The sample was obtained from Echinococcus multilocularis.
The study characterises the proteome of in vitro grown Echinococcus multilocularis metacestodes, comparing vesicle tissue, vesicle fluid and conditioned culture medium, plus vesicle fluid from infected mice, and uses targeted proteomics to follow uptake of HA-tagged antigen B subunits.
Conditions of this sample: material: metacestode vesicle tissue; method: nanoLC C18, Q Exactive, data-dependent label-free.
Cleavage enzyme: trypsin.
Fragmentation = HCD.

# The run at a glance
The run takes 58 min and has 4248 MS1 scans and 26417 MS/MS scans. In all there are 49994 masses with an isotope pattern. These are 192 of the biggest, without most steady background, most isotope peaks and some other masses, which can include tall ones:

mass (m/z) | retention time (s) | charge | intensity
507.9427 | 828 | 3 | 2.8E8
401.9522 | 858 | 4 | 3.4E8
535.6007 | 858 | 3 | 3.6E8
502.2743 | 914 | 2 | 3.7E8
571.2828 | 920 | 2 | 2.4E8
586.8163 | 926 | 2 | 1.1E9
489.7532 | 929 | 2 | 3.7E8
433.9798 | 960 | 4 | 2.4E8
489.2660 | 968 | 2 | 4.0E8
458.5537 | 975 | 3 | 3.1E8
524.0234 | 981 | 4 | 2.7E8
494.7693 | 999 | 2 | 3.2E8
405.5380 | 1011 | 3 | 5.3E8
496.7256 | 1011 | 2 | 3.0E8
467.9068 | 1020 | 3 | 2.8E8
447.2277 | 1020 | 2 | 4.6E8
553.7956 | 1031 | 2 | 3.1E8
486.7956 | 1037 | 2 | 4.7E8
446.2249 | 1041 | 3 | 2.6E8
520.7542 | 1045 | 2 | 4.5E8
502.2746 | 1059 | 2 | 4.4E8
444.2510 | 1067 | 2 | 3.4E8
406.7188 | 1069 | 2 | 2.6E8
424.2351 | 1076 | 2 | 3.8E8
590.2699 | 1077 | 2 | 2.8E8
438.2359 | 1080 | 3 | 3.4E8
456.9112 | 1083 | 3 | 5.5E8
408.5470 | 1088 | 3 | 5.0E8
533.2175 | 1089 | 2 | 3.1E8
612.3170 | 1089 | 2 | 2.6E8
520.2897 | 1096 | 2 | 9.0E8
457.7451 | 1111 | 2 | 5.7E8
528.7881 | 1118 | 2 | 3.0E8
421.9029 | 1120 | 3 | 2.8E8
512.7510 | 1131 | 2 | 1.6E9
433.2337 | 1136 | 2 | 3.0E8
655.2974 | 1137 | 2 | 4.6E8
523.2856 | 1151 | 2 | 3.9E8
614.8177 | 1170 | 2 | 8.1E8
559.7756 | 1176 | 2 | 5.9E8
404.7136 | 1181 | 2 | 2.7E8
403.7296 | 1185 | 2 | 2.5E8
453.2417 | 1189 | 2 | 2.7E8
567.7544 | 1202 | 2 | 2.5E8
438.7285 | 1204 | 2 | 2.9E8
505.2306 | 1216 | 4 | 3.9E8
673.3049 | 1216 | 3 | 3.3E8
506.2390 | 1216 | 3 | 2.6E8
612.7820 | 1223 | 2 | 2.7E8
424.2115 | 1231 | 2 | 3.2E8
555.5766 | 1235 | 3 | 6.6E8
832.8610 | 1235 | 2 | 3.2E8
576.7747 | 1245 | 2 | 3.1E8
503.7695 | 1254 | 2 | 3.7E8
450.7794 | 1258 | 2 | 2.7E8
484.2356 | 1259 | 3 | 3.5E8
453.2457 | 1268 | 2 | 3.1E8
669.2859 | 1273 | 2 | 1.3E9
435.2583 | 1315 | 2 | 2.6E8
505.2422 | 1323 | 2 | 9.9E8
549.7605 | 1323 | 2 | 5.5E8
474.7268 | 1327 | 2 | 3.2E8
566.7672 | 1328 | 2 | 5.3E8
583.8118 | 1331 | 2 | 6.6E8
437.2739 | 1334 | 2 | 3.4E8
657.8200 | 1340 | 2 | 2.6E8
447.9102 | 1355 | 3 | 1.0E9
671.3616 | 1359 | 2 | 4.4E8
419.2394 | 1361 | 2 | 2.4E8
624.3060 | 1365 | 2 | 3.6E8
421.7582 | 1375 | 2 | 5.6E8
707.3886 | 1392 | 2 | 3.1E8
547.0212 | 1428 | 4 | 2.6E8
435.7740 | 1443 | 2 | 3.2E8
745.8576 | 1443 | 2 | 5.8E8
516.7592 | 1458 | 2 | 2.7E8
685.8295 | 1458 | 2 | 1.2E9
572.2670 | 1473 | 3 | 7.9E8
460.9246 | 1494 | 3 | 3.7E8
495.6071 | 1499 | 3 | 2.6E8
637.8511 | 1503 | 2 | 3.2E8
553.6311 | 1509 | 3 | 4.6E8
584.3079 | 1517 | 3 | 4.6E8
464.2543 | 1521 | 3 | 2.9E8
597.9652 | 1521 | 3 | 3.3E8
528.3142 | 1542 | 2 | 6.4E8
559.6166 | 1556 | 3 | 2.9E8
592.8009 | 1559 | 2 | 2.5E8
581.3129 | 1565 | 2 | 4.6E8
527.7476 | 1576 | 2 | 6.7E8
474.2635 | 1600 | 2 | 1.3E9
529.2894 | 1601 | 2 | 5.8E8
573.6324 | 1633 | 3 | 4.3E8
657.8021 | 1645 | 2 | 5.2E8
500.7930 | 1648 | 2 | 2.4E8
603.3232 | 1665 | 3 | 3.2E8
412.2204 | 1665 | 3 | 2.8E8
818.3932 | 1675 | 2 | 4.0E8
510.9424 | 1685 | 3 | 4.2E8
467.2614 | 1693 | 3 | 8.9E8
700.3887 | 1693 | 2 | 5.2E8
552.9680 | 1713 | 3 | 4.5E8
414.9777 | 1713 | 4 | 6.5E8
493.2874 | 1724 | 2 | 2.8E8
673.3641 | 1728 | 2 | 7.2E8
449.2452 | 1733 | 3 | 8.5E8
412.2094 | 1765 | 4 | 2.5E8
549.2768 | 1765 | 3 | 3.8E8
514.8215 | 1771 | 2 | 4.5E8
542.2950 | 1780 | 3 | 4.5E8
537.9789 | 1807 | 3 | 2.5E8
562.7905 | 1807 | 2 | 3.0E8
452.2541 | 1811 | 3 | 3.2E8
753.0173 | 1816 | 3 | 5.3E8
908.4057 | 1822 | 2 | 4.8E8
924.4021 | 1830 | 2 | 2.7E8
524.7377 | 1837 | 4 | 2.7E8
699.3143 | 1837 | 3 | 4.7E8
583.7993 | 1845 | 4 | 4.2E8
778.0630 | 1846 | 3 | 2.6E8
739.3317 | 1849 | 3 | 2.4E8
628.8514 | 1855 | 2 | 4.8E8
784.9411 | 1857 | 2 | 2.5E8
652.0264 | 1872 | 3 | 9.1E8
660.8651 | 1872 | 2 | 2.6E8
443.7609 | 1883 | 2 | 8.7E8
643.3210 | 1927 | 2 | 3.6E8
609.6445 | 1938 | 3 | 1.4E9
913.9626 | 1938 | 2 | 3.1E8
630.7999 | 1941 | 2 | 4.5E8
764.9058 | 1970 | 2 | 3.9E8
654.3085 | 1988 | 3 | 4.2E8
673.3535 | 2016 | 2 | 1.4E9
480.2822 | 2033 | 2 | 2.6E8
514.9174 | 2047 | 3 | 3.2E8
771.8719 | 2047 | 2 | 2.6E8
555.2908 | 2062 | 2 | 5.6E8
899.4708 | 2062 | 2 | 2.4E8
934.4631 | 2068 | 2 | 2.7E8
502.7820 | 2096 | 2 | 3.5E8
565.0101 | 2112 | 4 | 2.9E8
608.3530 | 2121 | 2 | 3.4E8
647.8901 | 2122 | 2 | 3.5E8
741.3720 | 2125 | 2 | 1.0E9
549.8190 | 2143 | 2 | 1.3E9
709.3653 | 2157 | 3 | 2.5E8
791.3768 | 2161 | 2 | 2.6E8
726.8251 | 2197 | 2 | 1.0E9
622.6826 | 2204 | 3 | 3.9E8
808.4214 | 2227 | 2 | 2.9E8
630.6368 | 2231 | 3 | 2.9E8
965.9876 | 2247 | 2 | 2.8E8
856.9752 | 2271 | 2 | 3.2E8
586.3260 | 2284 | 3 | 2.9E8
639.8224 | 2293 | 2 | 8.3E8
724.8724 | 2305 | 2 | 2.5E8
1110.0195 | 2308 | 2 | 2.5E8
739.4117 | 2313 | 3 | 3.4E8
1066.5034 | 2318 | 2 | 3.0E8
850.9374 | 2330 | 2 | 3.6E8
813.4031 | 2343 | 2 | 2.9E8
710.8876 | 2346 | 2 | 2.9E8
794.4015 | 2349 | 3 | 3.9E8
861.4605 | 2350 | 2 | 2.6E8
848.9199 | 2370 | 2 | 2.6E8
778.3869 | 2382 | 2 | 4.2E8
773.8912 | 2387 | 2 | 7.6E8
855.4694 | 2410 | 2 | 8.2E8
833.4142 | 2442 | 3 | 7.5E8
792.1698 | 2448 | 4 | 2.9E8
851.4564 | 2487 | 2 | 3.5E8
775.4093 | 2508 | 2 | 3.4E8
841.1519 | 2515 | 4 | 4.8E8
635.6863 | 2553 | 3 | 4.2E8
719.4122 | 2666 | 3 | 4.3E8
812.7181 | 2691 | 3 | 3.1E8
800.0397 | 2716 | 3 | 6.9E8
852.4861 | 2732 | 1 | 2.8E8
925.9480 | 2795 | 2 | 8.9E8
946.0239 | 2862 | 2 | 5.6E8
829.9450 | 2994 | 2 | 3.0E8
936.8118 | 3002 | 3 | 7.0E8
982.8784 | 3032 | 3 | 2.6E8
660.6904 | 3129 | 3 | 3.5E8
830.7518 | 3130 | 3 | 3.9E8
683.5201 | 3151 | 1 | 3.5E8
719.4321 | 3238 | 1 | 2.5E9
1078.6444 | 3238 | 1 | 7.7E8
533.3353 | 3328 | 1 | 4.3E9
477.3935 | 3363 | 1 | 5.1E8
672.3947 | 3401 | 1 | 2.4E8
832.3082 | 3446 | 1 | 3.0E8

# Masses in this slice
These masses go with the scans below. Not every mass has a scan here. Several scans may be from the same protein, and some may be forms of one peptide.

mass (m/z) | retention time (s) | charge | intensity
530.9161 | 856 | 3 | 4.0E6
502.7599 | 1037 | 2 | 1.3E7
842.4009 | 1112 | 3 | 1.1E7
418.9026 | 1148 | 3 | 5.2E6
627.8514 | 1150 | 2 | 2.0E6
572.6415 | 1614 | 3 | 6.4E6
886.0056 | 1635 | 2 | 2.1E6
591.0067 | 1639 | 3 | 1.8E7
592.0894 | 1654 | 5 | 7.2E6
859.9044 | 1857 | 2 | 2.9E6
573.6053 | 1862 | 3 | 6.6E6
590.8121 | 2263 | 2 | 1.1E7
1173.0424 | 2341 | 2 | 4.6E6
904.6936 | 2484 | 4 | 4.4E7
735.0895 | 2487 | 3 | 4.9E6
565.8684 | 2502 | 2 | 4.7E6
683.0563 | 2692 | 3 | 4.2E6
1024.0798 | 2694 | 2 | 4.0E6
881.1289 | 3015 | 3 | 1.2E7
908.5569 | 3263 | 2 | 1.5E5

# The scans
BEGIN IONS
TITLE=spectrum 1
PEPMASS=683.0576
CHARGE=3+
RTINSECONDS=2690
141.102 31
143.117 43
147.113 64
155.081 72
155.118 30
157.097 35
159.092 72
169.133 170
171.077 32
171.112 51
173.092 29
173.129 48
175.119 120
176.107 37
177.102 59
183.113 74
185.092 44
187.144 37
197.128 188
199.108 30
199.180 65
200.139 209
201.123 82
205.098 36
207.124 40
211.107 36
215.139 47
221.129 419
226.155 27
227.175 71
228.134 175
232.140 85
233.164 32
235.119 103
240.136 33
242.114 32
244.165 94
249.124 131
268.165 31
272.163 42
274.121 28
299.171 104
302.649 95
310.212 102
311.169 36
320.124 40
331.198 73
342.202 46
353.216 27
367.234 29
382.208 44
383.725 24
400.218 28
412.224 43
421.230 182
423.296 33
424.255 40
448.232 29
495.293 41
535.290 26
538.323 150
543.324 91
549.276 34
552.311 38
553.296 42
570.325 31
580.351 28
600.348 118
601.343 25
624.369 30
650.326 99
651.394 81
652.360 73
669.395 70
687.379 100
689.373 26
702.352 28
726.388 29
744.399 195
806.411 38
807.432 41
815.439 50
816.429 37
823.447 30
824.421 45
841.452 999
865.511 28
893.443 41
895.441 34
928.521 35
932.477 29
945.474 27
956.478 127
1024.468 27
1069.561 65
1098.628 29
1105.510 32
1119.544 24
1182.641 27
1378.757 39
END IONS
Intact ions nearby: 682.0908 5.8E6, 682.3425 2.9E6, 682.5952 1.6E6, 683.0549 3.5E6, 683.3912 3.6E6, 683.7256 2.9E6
Peptide matches:
* NLATLGVPVLLDPGSGPTIGR - 0.99
Source protein: Syntaxin binding protein 1 (EmuJ_000380500, A0A068Y2M2)
Fragment assignments:
| m/z | ion |
|---|---|
| 841.45 | y(9) |
| 200.14 | a(2) |
| 744.40 | y(8) |
| 197.13 | internal-VP |
| 421.23 | y(9)(2+) |
| 228.13 | b(2) |
| 169.13 | internal-VP-CO |
| 538.32 | internal-PVLLD |
| 956.48 | y(10) |
| 175.12 | y(1) |
| 600.35 | y(6) |
| 299.17 | b(3) |
| 310.21 | internal-PVL |
| 687.38 | y(7) |
| 543.32 | y(5) |
| 232.14 | y(2) |
| 652.36 | b(7)-NH3 |
| 155.08 | internal-PG |
| 227.18 | internal-LL |
| 669.40 | b(7) |
| 1069.56 | y(11) |
| 199.18 | internal-LL-CO |
| 171.11 | internal-LG |
| 215.14 | internal-TL |
| 342.20 | internal-LLD |
| 824.42 | y(9)-NH3 |
| 382.21 | b(4)-H2O |
| 412.22 | y(9)-H2O(2+) |
| 143.12 | internal-LG-CO |
| 272.16 | y(5)(2+) |
| 553.30 | b(6)-NH3 |
| 495.29 | b(5)-H2O |
| 1378.76 | y(14) |
| 552.31 | b(6)-H2O |
| 187.14 | internal-TL-CO |
| 211.11 | b(2)-NH3 |
| 157.10 | internal-GV |
| 423.30 | internal-PVLL |
| 242.11 | internal-PGS |
| 570.33 | b(6) |
| 199.11 | internal-PT |
| 823.45 | y(9)-H2O |
| 173.09 | internal-AT |
| 726.39 | y(8)-H2O |
| 367.23 | internal-LGVP |
| 865.51 | b(9) |
| 400.22 | b(4) |
| 1182.64 | y(12) |
| 353.22 | internal-GVPV |
| 535.29 | y(11)(2+) |

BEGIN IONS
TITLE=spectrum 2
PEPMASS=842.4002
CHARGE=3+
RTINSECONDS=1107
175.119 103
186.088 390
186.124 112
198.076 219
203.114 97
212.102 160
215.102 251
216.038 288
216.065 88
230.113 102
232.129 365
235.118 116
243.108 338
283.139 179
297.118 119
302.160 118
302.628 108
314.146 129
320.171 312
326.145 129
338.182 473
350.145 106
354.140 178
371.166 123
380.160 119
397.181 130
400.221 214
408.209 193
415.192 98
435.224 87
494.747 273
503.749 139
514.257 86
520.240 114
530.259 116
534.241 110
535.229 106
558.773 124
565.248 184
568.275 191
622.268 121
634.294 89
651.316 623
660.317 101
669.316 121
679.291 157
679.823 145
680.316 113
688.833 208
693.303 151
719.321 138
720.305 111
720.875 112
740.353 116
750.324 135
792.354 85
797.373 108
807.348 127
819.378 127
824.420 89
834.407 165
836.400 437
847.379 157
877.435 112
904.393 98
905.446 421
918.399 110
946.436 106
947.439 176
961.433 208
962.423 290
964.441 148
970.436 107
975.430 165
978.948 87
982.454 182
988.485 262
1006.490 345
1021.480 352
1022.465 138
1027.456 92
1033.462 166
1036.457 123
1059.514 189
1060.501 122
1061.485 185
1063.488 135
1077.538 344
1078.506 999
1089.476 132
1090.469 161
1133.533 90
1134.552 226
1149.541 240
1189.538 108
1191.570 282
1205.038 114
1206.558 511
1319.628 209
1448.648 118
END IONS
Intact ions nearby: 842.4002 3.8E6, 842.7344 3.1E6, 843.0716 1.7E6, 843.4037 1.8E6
Peptide matches:
* LSHPPGSTGATAGGQGAGGQGQHGGPANV - 0.99
Source protein: Syntaxin binding protein 1 (EmuJ_000380500, A0A068Y2M2)
Fragment assignments:
| m/z | ion |
|---|---|
| 1078.51 | y(12) |
| 651.32 | y(7) |
| 1206.56 | y(14) |
| 338.18 | b(3) |
| 836.40 | y(9) |
| 905.45 | b(10) |
| 186.09 | internal-GQ |
| 232.13 | y(2) |
| 1021.48 | y(11) |
| 1006.49 | b(11) |
| 1077.54 | b(12) |
| 243.11 | internal-GGQ |
| 320.17 | b(3)-H2O |
| 1191.57 | b(14) |
| 494.75 | b(11)-H2O(2+) |
| 988.49 | b(11)-H2O |
| 215.10 | y(2)-NH3 |
| 1149.54 | y(13) |
| 1134.55 | b(13) |
| 400.22 | y(4) |
| 1319.63 | b(15) |
| 688.83 | b(16)(2+) |
| 1059.51 | b(12)-H2O |
| 1061.49 | y(12)-NH3 |
| 283.14 | internal-PAN |
| 947.44 | y(10)-NH3 |
| 834.41 | b(9) |
| 212.10 | internal-GGP |
| 679.82 | b(16)-H2O(2+) |
| 503.75 | b(11)(2+) |
| 1063.49 | b(25)(2+) |
| 314.15 | internal-QGQ |
| 819.38 | y(9)-NH3 |
| 558.77 | b(13)-H2O(2+) |
| 371.17 | internal-GQGQ |
| 1448.65 | y(17) |
| 235.12 | internal-HP |
| 530.26 | b(12)-H2O(2+) |
| 680.32 | b(16)-NH3(2+) |
| 1189.54 | y(14)-NH3 |
| 230.11 | internal-TGA |
| 660.32 | b(15)(2+) |
| 634.29 | y(7)-NH3 |
| 514.26 | y(6) |

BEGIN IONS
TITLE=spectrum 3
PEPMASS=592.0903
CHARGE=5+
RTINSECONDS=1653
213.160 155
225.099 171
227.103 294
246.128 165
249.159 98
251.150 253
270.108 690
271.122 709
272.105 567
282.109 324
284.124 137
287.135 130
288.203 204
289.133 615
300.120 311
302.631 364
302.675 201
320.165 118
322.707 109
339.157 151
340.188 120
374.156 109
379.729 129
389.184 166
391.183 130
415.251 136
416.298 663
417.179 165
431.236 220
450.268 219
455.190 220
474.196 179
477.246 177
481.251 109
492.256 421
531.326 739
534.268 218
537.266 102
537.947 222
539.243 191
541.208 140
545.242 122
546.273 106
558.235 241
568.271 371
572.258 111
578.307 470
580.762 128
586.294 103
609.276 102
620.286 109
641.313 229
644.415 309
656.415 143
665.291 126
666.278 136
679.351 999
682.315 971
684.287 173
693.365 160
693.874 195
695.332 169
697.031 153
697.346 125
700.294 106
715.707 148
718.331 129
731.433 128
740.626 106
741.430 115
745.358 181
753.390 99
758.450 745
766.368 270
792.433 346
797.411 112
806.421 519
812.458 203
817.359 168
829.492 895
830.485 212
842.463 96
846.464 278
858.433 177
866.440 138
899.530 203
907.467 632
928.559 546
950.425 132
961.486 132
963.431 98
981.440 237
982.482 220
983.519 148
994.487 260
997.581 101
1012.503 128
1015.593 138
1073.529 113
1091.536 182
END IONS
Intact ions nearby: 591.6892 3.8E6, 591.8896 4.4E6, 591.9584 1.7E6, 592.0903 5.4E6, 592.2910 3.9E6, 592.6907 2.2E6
Peptide matches: unknown

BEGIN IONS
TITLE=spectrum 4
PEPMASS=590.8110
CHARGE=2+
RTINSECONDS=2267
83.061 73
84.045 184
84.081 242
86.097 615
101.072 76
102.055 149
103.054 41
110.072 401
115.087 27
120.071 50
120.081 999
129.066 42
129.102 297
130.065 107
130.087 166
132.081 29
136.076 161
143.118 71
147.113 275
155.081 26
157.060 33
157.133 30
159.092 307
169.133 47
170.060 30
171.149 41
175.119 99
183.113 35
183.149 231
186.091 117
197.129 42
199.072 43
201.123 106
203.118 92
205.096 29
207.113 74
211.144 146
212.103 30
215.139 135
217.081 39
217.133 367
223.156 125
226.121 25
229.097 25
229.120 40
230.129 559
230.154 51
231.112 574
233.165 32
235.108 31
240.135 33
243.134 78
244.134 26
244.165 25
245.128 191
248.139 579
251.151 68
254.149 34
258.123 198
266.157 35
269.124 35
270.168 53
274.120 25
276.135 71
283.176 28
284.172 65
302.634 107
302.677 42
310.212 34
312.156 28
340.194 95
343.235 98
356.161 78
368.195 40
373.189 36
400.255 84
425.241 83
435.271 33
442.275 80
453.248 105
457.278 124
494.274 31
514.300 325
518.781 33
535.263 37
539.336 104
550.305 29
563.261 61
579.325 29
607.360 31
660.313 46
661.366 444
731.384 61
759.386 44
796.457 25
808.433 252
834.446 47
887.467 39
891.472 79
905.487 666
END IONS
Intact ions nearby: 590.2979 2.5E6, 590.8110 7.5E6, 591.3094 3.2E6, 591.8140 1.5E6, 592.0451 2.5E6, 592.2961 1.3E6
Peptide matches:
* QFPFFGGGPVK - 0.99
Source protein: Syntaxin binding protein 1 (EmuJ_000380500, A0A068Y2M2)
Fragment assignments:
| m/z | ion |
|---|---|
| 120.08 | imm F |
| 905.49 | y(9) |
| 248.14 | a(2) |
| 661.37 | y(7) |
| 514.30 | y(6) |
| 129.10 | y(1)-H2O |
| 147.11 | y(1) |
| 808.43 | y(8) |
| 84.08 | imm K-NH3 |
| 258.12 | b(2)-H2O |
| 84.05 | imm Q-NH3 |
| 130.09 | y(1)-NH3 |
| 457.28 | y(5) |
| 453.25 | y(9)(2+) |
| 343.24 | y(3) |
| 400.26 | y(4) |
| 356.16 | b(3)-NH3 |
| 101.07 | a(1) |
| 276.14 | b(2) |
| 563.26 | internal-PFFGGG |
| 373.19 | b(3) |
| 269.12 | internal-GGGP |
| 254.15 | internal-GPV |
| 212.10 | internal-GGP |

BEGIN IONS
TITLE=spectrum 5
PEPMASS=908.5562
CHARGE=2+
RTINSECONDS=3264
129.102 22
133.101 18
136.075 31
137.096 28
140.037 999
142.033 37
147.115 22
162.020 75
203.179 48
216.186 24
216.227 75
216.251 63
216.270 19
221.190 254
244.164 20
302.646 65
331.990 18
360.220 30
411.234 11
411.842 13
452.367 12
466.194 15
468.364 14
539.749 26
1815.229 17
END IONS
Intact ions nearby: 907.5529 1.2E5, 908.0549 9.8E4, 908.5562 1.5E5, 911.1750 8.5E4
Peptide matches: unidentified

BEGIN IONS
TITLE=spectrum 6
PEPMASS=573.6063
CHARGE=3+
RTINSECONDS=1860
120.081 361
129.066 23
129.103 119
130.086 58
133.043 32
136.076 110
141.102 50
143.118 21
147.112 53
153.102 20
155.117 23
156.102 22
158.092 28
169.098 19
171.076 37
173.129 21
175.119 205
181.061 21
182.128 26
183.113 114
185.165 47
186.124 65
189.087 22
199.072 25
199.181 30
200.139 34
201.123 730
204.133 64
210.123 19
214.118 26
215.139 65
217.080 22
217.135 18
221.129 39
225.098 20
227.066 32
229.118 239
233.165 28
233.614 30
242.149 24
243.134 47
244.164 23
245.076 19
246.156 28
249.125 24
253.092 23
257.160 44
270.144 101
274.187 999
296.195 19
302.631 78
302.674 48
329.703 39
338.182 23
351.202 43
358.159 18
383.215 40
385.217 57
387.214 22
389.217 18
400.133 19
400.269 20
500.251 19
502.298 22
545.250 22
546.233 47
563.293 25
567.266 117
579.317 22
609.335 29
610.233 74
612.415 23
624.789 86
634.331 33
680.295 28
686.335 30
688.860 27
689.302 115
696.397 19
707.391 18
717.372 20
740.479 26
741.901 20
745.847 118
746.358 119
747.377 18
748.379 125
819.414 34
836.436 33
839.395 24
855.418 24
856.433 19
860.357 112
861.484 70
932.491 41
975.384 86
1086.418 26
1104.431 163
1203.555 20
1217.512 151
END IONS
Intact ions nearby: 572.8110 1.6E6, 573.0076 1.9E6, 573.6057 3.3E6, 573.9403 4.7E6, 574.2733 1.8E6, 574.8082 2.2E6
Peptide matches:
* DLIEDAC(cam)EDRLDVR - 0.99
Source protein: Syntaxin binding protein 1 (EmuJ_000380500, A0A068Y2M2)
Fragment assignments:
| m/z | ion |
|---|---|
| 274.19 | y(2) |
| 201.12 | a(2) |
| 229.12 | b(2) |
| 175.12 | y(1) |
| 1217.51 | b(10) |
| 745.85 | y(12)(2+) |
| 567.27 | y(9)(2+) |
| 689.30 | y(11)(2+) |
| 624.79 | y(10)(2+) |
| 215.14 | internal-IE-CO |
| 385.22 | internal-DRL |
| 243.13 | internal-IE |
| 257.16 | y(2)-NH3 |
| 329.70 | y(5)(2+) |
| 133.04 | imm C(cam) |
| 227.07 | internal-ED-H2O |
| 158.09 | y(1)-NH3 |
| 680.30 | y(11)-H2O(2+) |
| 387.21 | y(6)(2+) |
| 217.08 | internal-ED-CO |
| 502.30 | y(4) |
| 245.08 | internal-ED |
| 389.22 | y(3) |
| 358.16 | internal-IED |

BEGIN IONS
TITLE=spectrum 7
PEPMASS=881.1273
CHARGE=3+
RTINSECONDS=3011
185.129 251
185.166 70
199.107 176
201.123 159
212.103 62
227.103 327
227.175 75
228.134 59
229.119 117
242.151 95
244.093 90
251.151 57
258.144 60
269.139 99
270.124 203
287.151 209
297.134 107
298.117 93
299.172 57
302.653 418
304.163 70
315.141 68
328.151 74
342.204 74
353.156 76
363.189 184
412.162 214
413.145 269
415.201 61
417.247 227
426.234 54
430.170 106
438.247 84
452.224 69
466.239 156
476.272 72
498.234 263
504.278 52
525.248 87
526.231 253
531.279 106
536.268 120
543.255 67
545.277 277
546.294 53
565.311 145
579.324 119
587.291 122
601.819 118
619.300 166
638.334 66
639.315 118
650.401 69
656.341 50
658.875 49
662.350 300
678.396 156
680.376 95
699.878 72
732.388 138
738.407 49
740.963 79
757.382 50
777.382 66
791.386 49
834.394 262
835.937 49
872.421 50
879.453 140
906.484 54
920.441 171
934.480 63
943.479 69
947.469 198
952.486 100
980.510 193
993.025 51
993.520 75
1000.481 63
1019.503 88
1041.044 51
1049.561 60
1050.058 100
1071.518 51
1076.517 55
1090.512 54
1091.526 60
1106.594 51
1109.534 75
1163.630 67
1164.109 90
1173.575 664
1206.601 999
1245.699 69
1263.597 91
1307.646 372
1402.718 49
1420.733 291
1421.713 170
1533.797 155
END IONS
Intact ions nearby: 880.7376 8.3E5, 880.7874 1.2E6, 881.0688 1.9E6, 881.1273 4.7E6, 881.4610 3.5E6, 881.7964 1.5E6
Peptide matches:
* QWDILVGGTHLLTPETFLSDLER via the M+1 peak - 0.99
Source protein: Syntaxin binding protein 1 (EmuJ_000380500, A0A068Y2M2)
Fragment assignments:
| m/z | ion |
|---|---|
| 1206.60 | y(10) |
| 1307.65 | y(11) |
| 227.10 | internal-PE |
| 1420.73 | y(12) |
| 545.28 | b(10)-H2O(2+) |
| 413.15 | b(3)-NH3 |
| 526.23 | b(4)-NH3 |
| 417.25 | y(3) |
| 412.16 | b(3)-H2O |
| 287.15 | a(2) |
| 980.51 | y(8) |
| 199.11 | internal-TP |
| 619.30 | y(5) |
| 201.12 | internal-LS |
| 1533.80 | y(13) |
| 879.45 | y(7) |
| 732.39 | y(6) |
| 639.32 | b(5)-NH3 |
| 601.82 | b(11)-H2O(2+) |
| 229.12 | internal-DI |
| 297.13 | b(2)-H2O |
| 430.17 | b(3) |
| 952.49 | b(9)-H2O |
| 1050.06 | y(19)(2+)+i |
| 298.12 | b(2)-NH3 |
| 525.25 | b(4)-H2O |
| 353.16 | internal-GGTH |
| 227.18 | internal-IL |
| 993.52 | y(18)(2+)+i |
| 1109.53 | y(9) |
| 328.15 | internal-TPE |
| 342.20 | internal-DIL |
| 304.16 | y(2) |
| 943.48 | y(17)(2+) |
| 315.14 | b(2) |
| 543.26 | b(4) |
| 1163.63 | y(21)(2+) |
| 638.33 | b(5)-H2O |
| 934.48 | y(17)-H2O(2+) |
| 1091.53 | y(9)-H2O |
| 1049.56 | y(19)(2+) |
| 251.15 | internal-HL |
| 1090.51 | b(10)-NH3 |
| 1041.04 | y(19)-NH3(2+) |
| 993.03 | y(18)(2+) |
| 656.34 | b(5) |
| 835.94 | y(14)(2+) |
| 1402.72 | y(12)-H2O |

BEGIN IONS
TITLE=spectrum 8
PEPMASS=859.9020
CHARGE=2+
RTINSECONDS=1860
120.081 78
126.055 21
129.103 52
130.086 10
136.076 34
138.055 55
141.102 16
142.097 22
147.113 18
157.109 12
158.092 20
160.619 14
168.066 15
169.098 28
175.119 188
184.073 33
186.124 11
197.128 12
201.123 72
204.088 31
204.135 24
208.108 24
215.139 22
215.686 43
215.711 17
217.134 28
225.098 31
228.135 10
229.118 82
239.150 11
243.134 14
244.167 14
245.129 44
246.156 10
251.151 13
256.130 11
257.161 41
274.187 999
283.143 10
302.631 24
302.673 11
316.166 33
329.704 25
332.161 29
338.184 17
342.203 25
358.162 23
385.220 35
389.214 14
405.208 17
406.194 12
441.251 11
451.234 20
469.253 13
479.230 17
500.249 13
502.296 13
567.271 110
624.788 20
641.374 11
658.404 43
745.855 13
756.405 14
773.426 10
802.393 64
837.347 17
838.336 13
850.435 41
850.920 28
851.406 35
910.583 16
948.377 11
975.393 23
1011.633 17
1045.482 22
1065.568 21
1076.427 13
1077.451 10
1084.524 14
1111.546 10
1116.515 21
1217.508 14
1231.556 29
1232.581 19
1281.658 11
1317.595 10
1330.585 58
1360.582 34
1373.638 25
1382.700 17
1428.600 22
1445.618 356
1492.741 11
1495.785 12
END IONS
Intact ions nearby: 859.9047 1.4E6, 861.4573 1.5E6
The same neutral mass as scan 6, at another charge and at about the same time. Recurring here: that scan's b(10), y(1), y(2), y(3), y(4), y(9)(2+), y(10)(2+) and y(12)(2+).
Peptide matches:
* DLIEDAC(cam)EDRLDVR - 0.99
Source protein: Syntaxin binding protein 1 (EmuJ_000380500, A0A068Y2M2)
Fragment assignments:
| m/z | ion |
|---|---|
| 274.19 | y(2) |
| 1445.62 | b(12) |
| 175.12 | y(1) |
| 567.27 | y(9)(2+) |
| 229.12 | b(2) |
| 201.12 | a(2) |
| 802.39 | y(13)(2+) |
| 1330.59 | b(11) |
| 658.40 | y(5) |
| 257.16 | y(2)-NH3 |
| 385.22 | internal-DRL |
| 1360.58 | y(11)-NH3 |
| 342.20 | b(3) |
| 358.16 | internal-IED |
| 1428.60 | b(12)-NH3 |
| 1045.48 | y(8)-NH3 |
| 215.14 | internal-IE-CO |
| 1116.52 | y(9)-NH3 |
| 158.09 | y(1)-NH3 |
| 624.79 | y(10)(2+) |
| 1217.51 | b(10) |
| 756.41 | y(6)-NH3 |
| 243.13 | internal-IE |
| 389.21 | y(3) |
| 502.30 | y(4) |
| 500.25 | internal-DRLD |
| 745.86 | y(12)(2+) |
| 157.11 | y(1)-H2O |
| 641.37 | y(5)-NH3 |
| 773.43 | y(6) |

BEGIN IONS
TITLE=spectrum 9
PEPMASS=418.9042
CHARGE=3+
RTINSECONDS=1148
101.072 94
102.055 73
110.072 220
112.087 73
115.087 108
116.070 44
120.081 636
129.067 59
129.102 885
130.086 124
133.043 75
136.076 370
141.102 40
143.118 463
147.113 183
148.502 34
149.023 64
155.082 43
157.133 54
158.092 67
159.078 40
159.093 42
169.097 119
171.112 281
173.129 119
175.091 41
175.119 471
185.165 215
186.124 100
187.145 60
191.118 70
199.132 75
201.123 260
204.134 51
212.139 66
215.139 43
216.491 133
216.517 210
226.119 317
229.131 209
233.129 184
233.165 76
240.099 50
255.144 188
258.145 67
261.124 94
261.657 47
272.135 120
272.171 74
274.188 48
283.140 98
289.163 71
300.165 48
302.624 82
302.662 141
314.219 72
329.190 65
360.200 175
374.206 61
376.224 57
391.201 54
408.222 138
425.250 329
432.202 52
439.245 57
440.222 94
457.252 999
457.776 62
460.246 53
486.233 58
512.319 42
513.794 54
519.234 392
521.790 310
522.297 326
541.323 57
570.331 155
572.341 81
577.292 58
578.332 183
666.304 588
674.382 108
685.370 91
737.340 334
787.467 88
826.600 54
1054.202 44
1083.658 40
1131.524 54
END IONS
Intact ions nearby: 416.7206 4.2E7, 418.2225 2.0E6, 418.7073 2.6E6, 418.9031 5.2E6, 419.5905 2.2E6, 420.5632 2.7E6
Peptide matches:
* KAPQPYLPANR - 0.99
Source protein: Syntaxin binding protein 1 (EmuJ_000380500, A0A068Y2M2)
Fragment assignments:
| m/z | ion |
|---|---|
| 457.25 | y(4) |
| 175.12 | y(1) |
| 136.08 | imm Y |
| 425.25 | b(4) |
| 522.30 | b(5) |
| 229.13 | y(4)(2+) |
| 360.20 | y(3) |
| 570.33 | y(5) |
| 408.22 | b(4)-NH3 |
| 272.14 | y(2)-NH3 |
| 283.14 | internal-PAN |
| 101.07 | imm Q |
| 440.22 | y(4)-NH3 |
| 685.37 | b(6) |
| 112.09 | imm R-NH3 |
| 289.16 | y(2) |
| 158.09 | y(1)-NH3 |
| 374.21 | internal-PYL |
| 486.23 | internal-PQPY |
| 439.25 | b(8)-H2O(2+) |
| 261.66 | b(5)(2+) |

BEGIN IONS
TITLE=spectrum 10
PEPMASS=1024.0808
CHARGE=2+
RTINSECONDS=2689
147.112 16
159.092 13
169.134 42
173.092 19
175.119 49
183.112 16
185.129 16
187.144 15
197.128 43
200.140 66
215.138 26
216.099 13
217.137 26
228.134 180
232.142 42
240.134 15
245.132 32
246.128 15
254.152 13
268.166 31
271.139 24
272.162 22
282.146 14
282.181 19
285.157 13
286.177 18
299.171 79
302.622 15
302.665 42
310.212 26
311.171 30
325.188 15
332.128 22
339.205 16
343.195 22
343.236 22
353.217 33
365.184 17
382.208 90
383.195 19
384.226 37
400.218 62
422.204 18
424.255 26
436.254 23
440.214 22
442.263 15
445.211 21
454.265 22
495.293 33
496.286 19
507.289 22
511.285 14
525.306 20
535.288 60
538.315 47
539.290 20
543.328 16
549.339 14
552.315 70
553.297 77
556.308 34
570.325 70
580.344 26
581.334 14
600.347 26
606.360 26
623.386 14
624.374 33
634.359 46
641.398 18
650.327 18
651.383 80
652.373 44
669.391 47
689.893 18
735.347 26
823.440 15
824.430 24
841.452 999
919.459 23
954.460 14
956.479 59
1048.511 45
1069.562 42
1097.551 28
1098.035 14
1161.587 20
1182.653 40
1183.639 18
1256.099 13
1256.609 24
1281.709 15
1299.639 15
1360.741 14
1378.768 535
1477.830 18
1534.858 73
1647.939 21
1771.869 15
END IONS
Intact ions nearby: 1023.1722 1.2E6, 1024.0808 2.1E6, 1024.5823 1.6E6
Same neutral mass as scan 1, at another charge and at about the same time. The peaks in common include that scan's y(5), y(6), y(9), y(10), y(11), y(11)(2+), y(12) and y(14).
Peptide matches:
* NLATLGVPVLLDPGSGPTIGR - 0.99
Source protein: Syntaxin binding protein 1 (EmuJ_000380500, A0A068Y2M2)
Fragment assignments:
| m/z | ion |
|---|---|
| 841.45 | y(9) |
| 1378.77 | y(14) |
| 228.13 | b(2) |
| 382.21 | b(4)-H2O |
| 651.38 | b(7)-H2O |
| 299.17 | b(3) |
| 553.30 | b(6)-NH3 |
| 1534.86 | y(16) |
| 570.33 | b(6) |
| 552.32 | b(6)-H2O |
| 200.14 | a(2) |
| 400.22 | b(4) |
| 535.29 | y(11)(2+) |
| 956.48 | y(10) |
| 175.12 | y(1) |
| 669.39 | b(7) |
| 652.37 | b(7)-NH3 |
| 197.13 | internal-VP |
| 1069.56 | y(11) |
| 232.14 | y(2) |
| 169.13 | internal-VP-CO |
| 1182.65 | y(12) |
| 353.22 | internal-GVPV |
| 495.29 | b(5)-H2O |
| 268.17 | internal-LAT-H2O |
| 310.21 | internal-PVL |
| 215.14 | internal-TL |
| 600.35 | y(6) |
| 824.43 | y(9)-NH3 |
| 343.20 | internal-ATLG |
| 272.16 | internal-TLG |
| 1647.94 | y(17) |
| 173.09 | internal-AT |
| 383.20 | b(4)-NH3 |
| 286.18 | internal-LAT |
| 641.40 | a(7) |
| 1477.83 | y(15) |
| 689.89 | y(14)(2+) |
| 543.33 | y(5) |
| 185.13 | internal-LA |
| 823.44 | y(9)-H2O |
| 187.14 | internal-TL-CO |
| 1281.71 | y(13) |
| 282.15 | b(3)-NH3 |
| 254.15 | internal-GVP |

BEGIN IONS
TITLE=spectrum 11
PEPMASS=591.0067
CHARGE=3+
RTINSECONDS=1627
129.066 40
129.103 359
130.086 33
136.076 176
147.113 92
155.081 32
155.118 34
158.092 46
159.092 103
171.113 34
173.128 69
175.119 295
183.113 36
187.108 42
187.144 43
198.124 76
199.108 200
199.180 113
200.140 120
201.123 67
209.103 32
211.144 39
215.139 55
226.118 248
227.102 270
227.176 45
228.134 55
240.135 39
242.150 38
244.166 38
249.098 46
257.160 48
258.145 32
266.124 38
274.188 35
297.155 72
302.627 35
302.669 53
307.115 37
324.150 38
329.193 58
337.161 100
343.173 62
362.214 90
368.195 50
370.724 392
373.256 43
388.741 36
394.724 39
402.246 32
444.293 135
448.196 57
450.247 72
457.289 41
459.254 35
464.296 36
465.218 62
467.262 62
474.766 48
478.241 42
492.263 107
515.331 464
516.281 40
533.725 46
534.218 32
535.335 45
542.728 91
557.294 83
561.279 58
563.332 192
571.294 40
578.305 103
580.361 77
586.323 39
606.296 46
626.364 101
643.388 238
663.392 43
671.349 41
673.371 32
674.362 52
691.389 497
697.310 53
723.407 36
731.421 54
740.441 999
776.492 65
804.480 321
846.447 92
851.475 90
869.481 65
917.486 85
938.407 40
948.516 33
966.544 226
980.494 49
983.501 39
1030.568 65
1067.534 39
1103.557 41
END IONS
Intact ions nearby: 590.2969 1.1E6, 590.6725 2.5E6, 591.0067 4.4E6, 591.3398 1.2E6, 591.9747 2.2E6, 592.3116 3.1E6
Peptide matches:
* LIQHAQIPEPQAAVVR via the M+1 peak - 0.99
Source protein: Syntaxin binding protein 1 (EmuJ_000380500, A0A068Y2M2)
Fragment assignments:
| m/z | ion |
|---|---|
| 740.44 | y(7) |
| 691.39 | b(6) |
| 515.33 | y(5) |
| 370.72 | y(7)(2+) |
| 804.48 | b(7) |
| 175.12 | y(1) |
| 227.10 | internal-PE |
| 226.12 | internal-PQ |
| 643.39 | y(6) |
| 966.54 | y(9) |
| 199.11 | internal-PE-CO |
| 563.33 | b(5) |
| 444.29 | y(4) |
| 199.18 | a(2) |
| 626.36 | y(6)-NH3 |
| 337.16 | internal-QHA |
| 851.48 | y(8)-H2O |
| 362.21 | y(7)-NH3(2+) |
| 198.12 | internal-PQ-CO |
| 297.16 | internal-PQA |
| 450.25 | internal-IQHA |
| 869.48 | y(8) |
| 1030.57 | b(9) |
| 467.26 | internal-PQAAV |
| 465.22 | internal-QHAQ |
| 674.36 | b(6)-NH3 |
| 368.20 | internal-PQAA |
| 474.77 | y(9)-H2O(2+) |
| 257.16 | y(2)-NH3 |
| 158.09 | y(1)-NH3 |
| 227.18 | b(2) |
| 535.34 | a(5) |
| 373.26 | y(3) |
| 663.39 | a(6) |
| 211.14 | internal-IP |
| 242.15 | internal-IQ |
| 266.12 | internal-QH |
| 274.19 | y(2) |
| 171.11 | internal-AV |
| 209.10 | internal-HA |

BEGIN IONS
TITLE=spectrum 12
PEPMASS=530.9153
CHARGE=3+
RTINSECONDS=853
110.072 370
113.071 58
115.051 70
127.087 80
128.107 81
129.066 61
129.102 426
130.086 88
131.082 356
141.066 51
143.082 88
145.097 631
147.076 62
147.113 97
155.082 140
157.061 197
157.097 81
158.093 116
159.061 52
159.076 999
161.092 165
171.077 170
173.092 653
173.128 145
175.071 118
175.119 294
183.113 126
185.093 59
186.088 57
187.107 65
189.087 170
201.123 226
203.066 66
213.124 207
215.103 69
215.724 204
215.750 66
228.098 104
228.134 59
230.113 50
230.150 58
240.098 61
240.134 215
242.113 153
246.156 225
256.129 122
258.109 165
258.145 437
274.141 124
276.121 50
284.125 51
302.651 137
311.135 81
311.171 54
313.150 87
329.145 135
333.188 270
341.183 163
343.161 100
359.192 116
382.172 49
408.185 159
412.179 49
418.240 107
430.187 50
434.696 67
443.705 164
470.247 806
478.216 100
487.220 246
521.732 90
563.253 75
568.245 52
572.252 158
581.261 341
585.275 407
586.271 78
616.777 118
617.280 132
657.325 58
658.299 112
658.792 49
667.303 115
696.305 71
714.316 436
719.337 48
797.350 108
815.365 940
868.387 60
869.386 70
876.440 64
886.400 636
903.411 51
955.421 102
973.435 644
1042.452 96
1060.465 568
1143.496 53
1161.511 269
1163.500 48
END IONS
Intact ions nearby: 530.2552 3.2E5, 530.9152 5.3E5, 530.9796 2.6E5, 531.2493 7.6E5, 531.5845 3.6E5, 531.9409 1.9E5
Peptide matches:
* TGVTATSSATEDHSAR - 0.99
Source protein: TBC1 domain family (EmuJ_000569700, A0A068Y1A8)
Fragment assignments:
| m/z | ion |
|---|---|
| 159.08 | b(2) |
| 815.37 | y(7) |
| 470.25 | y(4) |
| 173.09 | internal-TA |
| 973.44 | y(9) |
| 886.40 | y(8) |
| 145.10 | internal-TA-CO |
| 1060.47 | y(10) |
| 258.15 | b(3) |
| 714.32 | y(6) |
| 129.10 | internal-GV-CO |
| 585.28 | y(5) |
| 110.07 | imm H |
| 131.08 | a(2) |
| 581.26 | y(11)(2+) |
| 175.12 | y(1) |
| 333.19 | y(3) |
| 1161.51 | y(11) |
| 487.22 | y(9)(2+) |
| 201.12 | internal-VT |
| 246.16 | y(2) |
| 240.13 | b(3)-H2O |
| 157.06 | internal-SS-H2O |
| 189.09 | internal-TS |
| 171.08 | internal-TS-H2O |
| 161.09 | internal-TS-CO |
| 258.11 | internal-TSS-H2O |
| 443.71 | y(8)(2+) |
| 341.18 | b(4)-H2O |
| 408.19 | y(7)(2+) |
| 572.25 | y(11)-H2O(2+) |
| 173.13 | internal-VT-CO |
| 155.08 | internal-TA-H2O |
| 617.28 | y(12)(2+)+i |
| 183.11 | internal-VT-H2O |
| 274.14 | internal-TAT |
| 256.13 | internal-TAT-H2O |
| 616.78 | y(12)(2+) |
| 175.07 | internal-SS |
| 158.09 | y(1)-NH3 |
| 359.19 | b(4) |
| 667.30 | y(13)(2+) |
| 658.30 | y(13)-H2O(2+) |
| 797.35 | y(7)-H2O |
| 955.42 | y(9)-H2O |
| 478.22 | y(9)-H2O(2+) |
| 1042.45 | y(10)-H2O |
| 521.73 | y(10)-H2O(2+) |
| 157.10 | internal-GV |
| 696.31 | y(6)-H2O |
| 434.70 | y(8)-H2O(2+) |
| 147.08 | internal-SS-CO |
| 868.39 | y(8)-H2O |
| 230.15 | a(3) |
| 1143.50 | y(11)-H2O |
| 568.25 | y(5)-NH3 |
| 141.07 | b(2)-H2O |
| 276.12 | internal-TSS |
| 658.79 | y(13)-NH3(2+) |

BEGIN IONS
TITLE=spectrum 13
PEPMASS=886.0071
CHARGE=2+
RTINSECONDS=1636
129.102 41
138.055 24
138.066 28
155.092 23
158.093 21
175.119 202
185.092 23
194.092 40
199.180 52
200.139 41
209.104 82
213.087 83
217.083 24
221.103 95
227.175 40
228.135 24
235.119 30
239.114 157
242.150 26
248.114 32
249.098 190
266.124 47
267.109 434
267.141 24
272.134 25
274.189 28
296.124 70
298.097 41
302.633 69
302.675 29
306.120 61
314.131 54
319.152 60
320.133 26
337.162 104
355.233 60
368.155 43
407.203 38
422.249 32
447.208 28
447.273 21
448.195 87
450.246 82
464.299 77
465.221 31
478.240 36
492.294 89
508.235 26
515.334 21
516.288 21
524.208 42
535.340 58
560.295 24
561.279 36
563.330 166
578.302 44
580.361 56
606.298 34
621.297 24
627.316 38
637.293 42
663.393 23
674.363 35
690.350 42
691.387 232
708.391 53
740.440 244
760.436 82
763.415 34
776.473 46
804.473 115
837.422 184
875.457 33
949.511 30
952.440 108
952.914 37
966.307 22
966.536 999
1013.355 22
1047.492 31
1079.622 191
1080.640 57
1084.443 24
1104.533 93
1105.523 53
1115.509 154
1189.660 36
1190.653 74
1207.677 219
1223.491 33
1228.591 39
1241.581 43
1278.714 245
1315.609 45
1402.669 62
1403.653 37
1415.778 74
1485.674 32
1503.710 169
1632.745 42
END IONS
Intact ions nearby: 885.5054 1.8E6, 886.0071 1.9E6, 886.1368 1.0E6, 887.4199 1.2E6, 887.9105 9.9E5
Peptide matches:
* LIQHAQIPEPQAAVVR via the M+1 peak - 0.99
Source protein: Syntaxin binding protein 1 (EmuJ_000380500, A0A068Y2M2)
Fragment assignments:
| m/z | ion |
|---|---|
| 966.54 | y(9) |
| 1278.71 | y(12) |
| 740.44 | y(7) |
| 691.39 | b(6) |
| 1207.68 | y(11) |
| 175.12 | y(1) |
| 1079.62 | y(10) |
| 563.33 | b(5) |
| 804.47 | b(7) |
| 337.16 | internal-QHA |
| 492.29 | b(4) |
| 209.10 | internal-HA |
| 450.25 | internal-IQHA |
| 464.30 | a(4) |
| 1190.65 | y(11)-NH3 |
| 1415.78 | y(13) |
| 355.23 | b(3) |
| 708.39 | y(13)(2+) |
| 199.18 | a(2) |
| 266.12 | internal-QH |
| 776.47 | a(7) |
| 227.18 | b(2) |
| 1189.66 | y(11)-H2O |
| 674.36 | b(6)-NH3 |
| 763.42 | y(14)-H2O(2+) |
| 465.22 | internal-QHAQ |
| 949.51 | y(9)-NH3 |
| 274.19 | y(2) |
| 242.15 | internal-IQ |
| 663.39 | a(6) |
| 158.09 | y(1)-NH3 |
| 515.33 | y(5) |

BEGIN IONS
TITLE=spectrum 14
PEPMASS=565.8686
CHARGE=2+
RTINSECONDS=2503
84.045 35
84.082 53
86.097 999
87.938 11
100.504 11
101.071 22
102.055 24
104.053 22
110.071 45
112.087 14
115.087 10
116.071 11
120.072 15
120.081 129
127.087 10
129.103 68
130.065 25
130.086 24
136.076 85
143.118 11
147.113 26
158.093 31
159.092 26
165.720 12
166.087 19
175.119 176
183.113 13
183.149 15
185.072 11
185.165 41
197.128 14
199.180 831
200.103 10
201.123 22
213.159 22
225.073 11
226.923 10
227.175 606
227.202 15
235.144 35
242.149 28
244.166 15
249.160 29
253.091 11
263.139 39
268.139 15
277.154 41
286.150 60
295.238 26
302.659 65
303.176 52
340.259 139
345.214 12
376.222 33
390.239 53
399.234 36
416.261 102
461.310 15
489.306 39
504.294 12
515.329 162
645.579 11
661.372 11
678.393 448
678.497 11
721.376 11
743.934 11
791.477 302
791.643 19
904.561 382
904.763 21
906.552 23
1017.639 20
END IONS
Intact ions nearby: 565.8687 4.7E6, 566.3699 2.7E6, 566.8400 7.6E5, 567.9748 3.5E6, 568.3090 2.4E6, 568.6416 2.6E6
Peptide matches:
* LILLYVIQR - 0.99
Source protein: Syntaxin binding protein 1 (EmuJ_000380500, A0A068Y2M2)
Fragment assignments:
| m/z | ion |
|---|---|
| 86.10 | imm L/I |
| 199.18 | a(2) |
| 227.18 | b(2) |
| 678.39 | y(5) |
| 904.56 | y(7) |
| 791.48 | y(6) |
| 175.12 | y(1) |
| 515.33 | y(4) |
| 340.26 | b(3) |
| 416.26 | y(3) |
| 136.08 | imm Y |
| 286.15 | y(2)-NH3 |
| 390.24 | internal-LLY |
| 303.18 | y(2) |
| 277.15 | internal-LY |
| 185.17 | internal-VI-CO |
| 263.14 | internal-YV |
| 489.31 | internal-LLYV |
| 399.23 | y(3)-NH3 |
| 235.14 | internal-YV-CO |
| 84.05 | imm Q-NH3 |
| 376.22 | internal-LYV |
| 158.09 | y(1)-NH3 |
| 249.16 | internal-LY-CO |
| 242.15 | internal-IQ |
| 101.07 | imm Q |
| 213.16 | internal-VI |
| 1017.64 | y(8) |
| 112.09 | imm R-NH3 |
| 661.37 | y(5)-NH3 |

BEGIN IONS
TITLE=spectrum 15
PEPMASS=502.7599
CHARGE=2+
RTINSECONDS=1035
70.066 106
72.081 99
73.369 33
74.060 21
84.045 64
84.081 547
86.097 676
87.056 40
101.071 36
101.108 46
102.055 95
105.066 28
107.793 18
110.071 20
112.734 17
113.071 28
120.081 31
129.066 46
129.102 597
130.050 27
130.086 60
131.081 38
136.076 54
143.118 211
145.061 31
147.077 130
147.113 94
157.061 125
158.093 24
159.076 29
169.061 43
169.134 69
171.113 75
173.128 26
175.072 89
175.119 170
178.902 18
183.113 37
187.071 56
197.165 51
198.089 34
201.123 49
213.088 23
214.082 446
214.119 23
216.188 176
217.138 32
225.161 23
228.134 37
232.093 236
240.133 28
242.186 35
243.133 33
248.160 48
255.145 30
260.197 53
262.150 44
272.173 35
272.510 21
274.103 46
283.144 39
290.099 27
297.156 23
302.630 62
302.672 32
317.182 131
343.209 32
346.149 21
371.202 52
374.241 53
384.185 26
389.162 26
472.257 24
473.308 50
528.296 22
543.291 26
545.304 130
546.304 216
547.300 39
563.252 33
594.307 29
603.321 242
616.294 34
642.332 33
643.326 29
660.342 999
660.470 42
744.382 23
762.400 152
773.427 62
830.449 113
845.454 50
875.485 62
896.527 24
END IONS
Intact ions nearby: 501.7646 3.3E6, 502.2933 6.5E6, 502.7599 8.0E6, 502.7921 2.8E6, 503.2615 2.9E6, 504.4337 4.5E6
Peptide matches:
* SSGLGGGGGLSR - 0.99
Source protein: Syntaxin binding protein 1 (EmuJ_000380500, A0A068Y2M2)
Fragment assignments:
| m/z | ion |
|---|---|
| 660.34 | y(8) |
| 86.10 | imm L/I |
| 214.08 | b(3)-H2O |
| 603.32 | y(7) |
| 232.09 | b(3) |
| 546.30 | y(6) |
| 143.12 | internal-GL-CO |
| 175.12 | y(1) |
| 147.08 | a(2) |
| 157.06 | b(2)-H2O |
| 830.45 | y(10) |
| 175.07 | b(2) |
| 171.11 | internal-GL |
| 773.43 | y(9) |
| 201.12 | internal-LS |
| 262.15 | y(2) |
| 228.13 | internal-GLG |
| 183.11 | internal-LS-H2O |
| 642.33 | y(8)-H2O |
| 145.06 | internal-SG |
| 173.13 | internal-LS-CO |
| 384.19 | b(5)-H2O |
| 158.09 | y(1)-NH3 |
| 472.26 | y(5)-NH3 |
Looks chimeric with: KLSSDVNLK/2 at m/z 502.29, with y(1) 147.11, b(2) 242.19, y(2) 260.20, y(3) 374.24, y(4) 473.31, y(7) 762.40, y(8) 875.49

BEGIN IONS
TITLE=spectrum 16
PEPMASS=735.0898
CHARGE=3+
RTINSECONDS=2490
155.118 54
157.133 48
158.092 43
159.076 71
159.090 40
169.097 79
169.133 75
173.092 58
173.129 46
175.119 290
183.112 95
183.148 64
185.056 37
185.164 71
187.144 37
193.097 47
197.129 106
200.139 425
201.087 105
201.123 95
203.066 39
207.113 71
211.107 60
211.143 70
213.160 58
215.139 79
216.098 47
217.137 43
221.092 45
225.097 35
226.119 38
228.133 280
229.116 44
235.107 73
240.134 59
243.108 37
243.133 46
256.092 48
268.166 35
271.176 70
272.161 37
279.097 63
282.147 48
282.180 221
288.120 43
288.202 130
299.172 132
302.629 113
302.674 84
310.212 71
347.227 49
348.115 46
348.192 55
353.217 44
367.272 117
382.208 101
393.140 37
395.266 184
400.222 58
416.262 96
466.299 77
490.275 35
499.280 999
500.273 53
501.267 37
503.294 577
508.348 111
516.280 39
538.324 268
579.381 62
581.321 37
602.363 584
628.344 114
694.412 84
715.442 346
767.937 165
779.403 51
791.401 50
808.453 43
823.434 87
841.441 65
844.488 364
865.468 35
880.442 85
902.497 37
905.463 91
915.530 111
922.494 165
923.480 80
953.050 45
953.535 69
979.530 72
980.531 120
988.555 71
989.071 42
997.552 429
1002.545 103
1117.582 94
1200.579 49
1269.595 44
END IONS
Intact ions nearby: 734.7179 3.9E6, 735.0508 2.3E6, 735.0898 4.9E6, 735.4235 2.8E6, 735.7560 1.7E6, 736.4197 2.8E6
Compared with scan 1, the neutral mass is about 156.10 Da heavier. Shared peaks include that scan's b(2), b(3), b(4) and y(1). Shifted by that mass, divided by the ion's charge: that scan's y(9) to 997.55 (y(10) here), y(9)(2+) to 499.28 (y(10)(2+) here).
Peptide matches:
* NLATLGVPVLLDPGSGPTIGRR - 0.90
Source protein: Syntaxin binding protein 1 (EmuJ_000380500, A0A068Y2M2)
Fragment assignments:
| m/z | ion |
|---|---|
| 499.28 | y(10)(2+) |
| 997.55 | y(10) |
| 200.14 | a(2) |
| 175.12 | y(1) |
| 228.13 | b(2) |
| 538.32 | internal-PVLLD |
| 767.94 | y(15)(2+) |
| 299.17 | b(3) |
| 980.53 | y(10)-NH3 |
| 382.21 | b(4)-H2O |
| 979.53 | y(10)-H2O |
| 310.21 | internal-PVL |
| 988.56 | y(20)(2+) |
| 271.18 | a(3) |
| 211.11 | b(2)-NH3 |
| 400.22 | b(4) |
| 282.15 | b(3)-NH3 |
| 953.05 | y(19)(2+) |
| 353.22 | internal-GVPV |
| 158.09 | y(1)-NH3 |
| 272.16 | internal-TLG |
| 490.28 | y(10)-H2O(2+) |

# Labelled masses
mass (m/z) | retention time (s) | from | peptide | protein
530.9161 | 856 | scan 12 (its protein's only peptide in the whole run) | TGVTATSSATEDHSAR | TBC1 domain family (A0A068Y1A8) (rests on one peptide)
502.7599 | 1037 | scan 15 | SSGLGGGGGLSR | Syntaxin binding protein 1 (A0A068Y2M2)
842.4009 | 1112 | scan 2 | LSHPPGSTGATAGGQGAGGQGQHGGPANV | Syntaxin binding protein 1 (A0A068Y2M2)
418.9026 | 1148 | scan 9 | KAPQPYLPANR | Syntaxin binding protein 1 (A0A068Y2M2)
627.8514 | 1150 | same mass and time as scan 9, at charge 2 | KAPQPYLPANR | Syntaxin binding protein 1 (A0A068Y2M2)
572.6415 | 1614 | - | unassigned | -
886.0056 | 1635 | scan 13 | LIQHAQIPEPQAAVVR via the M+1 peak | Syntaxin binding protein 1 (A0A068Y2M2)
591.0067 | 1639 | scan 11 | LIQHAQIPEPQAAVVR via the M+1 peak | Syntaxin binding protein 1 (A0A068Y2M2)
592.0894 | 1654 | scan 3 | unassigned | -
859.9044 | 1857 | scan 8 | DLIEDAC(cam)EDRLDVR | Syntaxin binding protein 1 (A0A068Y2M2)
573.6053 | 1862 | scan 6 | DLIEDAC(cam)EDRLDVR | Syntaxin binding protein 1 (A0A068Y2M2)
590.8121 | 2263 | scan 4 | QFPFFGGGPVK | Syntaxin binding protein 1 (A0A068Y2M2)
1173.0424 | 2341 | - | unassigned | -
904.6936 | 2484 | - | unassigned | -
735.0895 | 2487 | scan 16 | NLATLGVPVLLDPGSGPTIGRR | Syntaxin binding protein 1 (A0A068Y2M2)
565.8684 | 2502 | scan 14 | LILLYVIQR | Syntaxin binding protein 1 (A0A068Y2M2)
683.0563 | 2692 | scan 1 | NLATLGVPVLLDPGSGPTIGR | Syntaxin binding protein 1 (A0A068Y2M2)
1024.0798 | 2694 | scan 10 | NLATLGVPVLLDPGSGPTIGR | Syntaxin binding protein 1 (A0A068Y2M2)
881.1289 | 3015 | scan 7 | QWDILVGGTHLLTPETFLSDLER via the M+1 peak | Syntaxin binding protein 1 (A0A068Y2M2)
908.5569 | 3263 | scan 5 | unassigned | -

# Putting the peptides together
- Scans 1, 2, 4, 6, 7, 8, 9, 10, 11, 13, 14, 15 and 16: 10 peptides of Syntaxin binding protein 1 (EmuJ_000380500, A0A068Y2M2). These scans cover residues 319-327, 338-386, 406-442 and 514-565 of its 624 residues.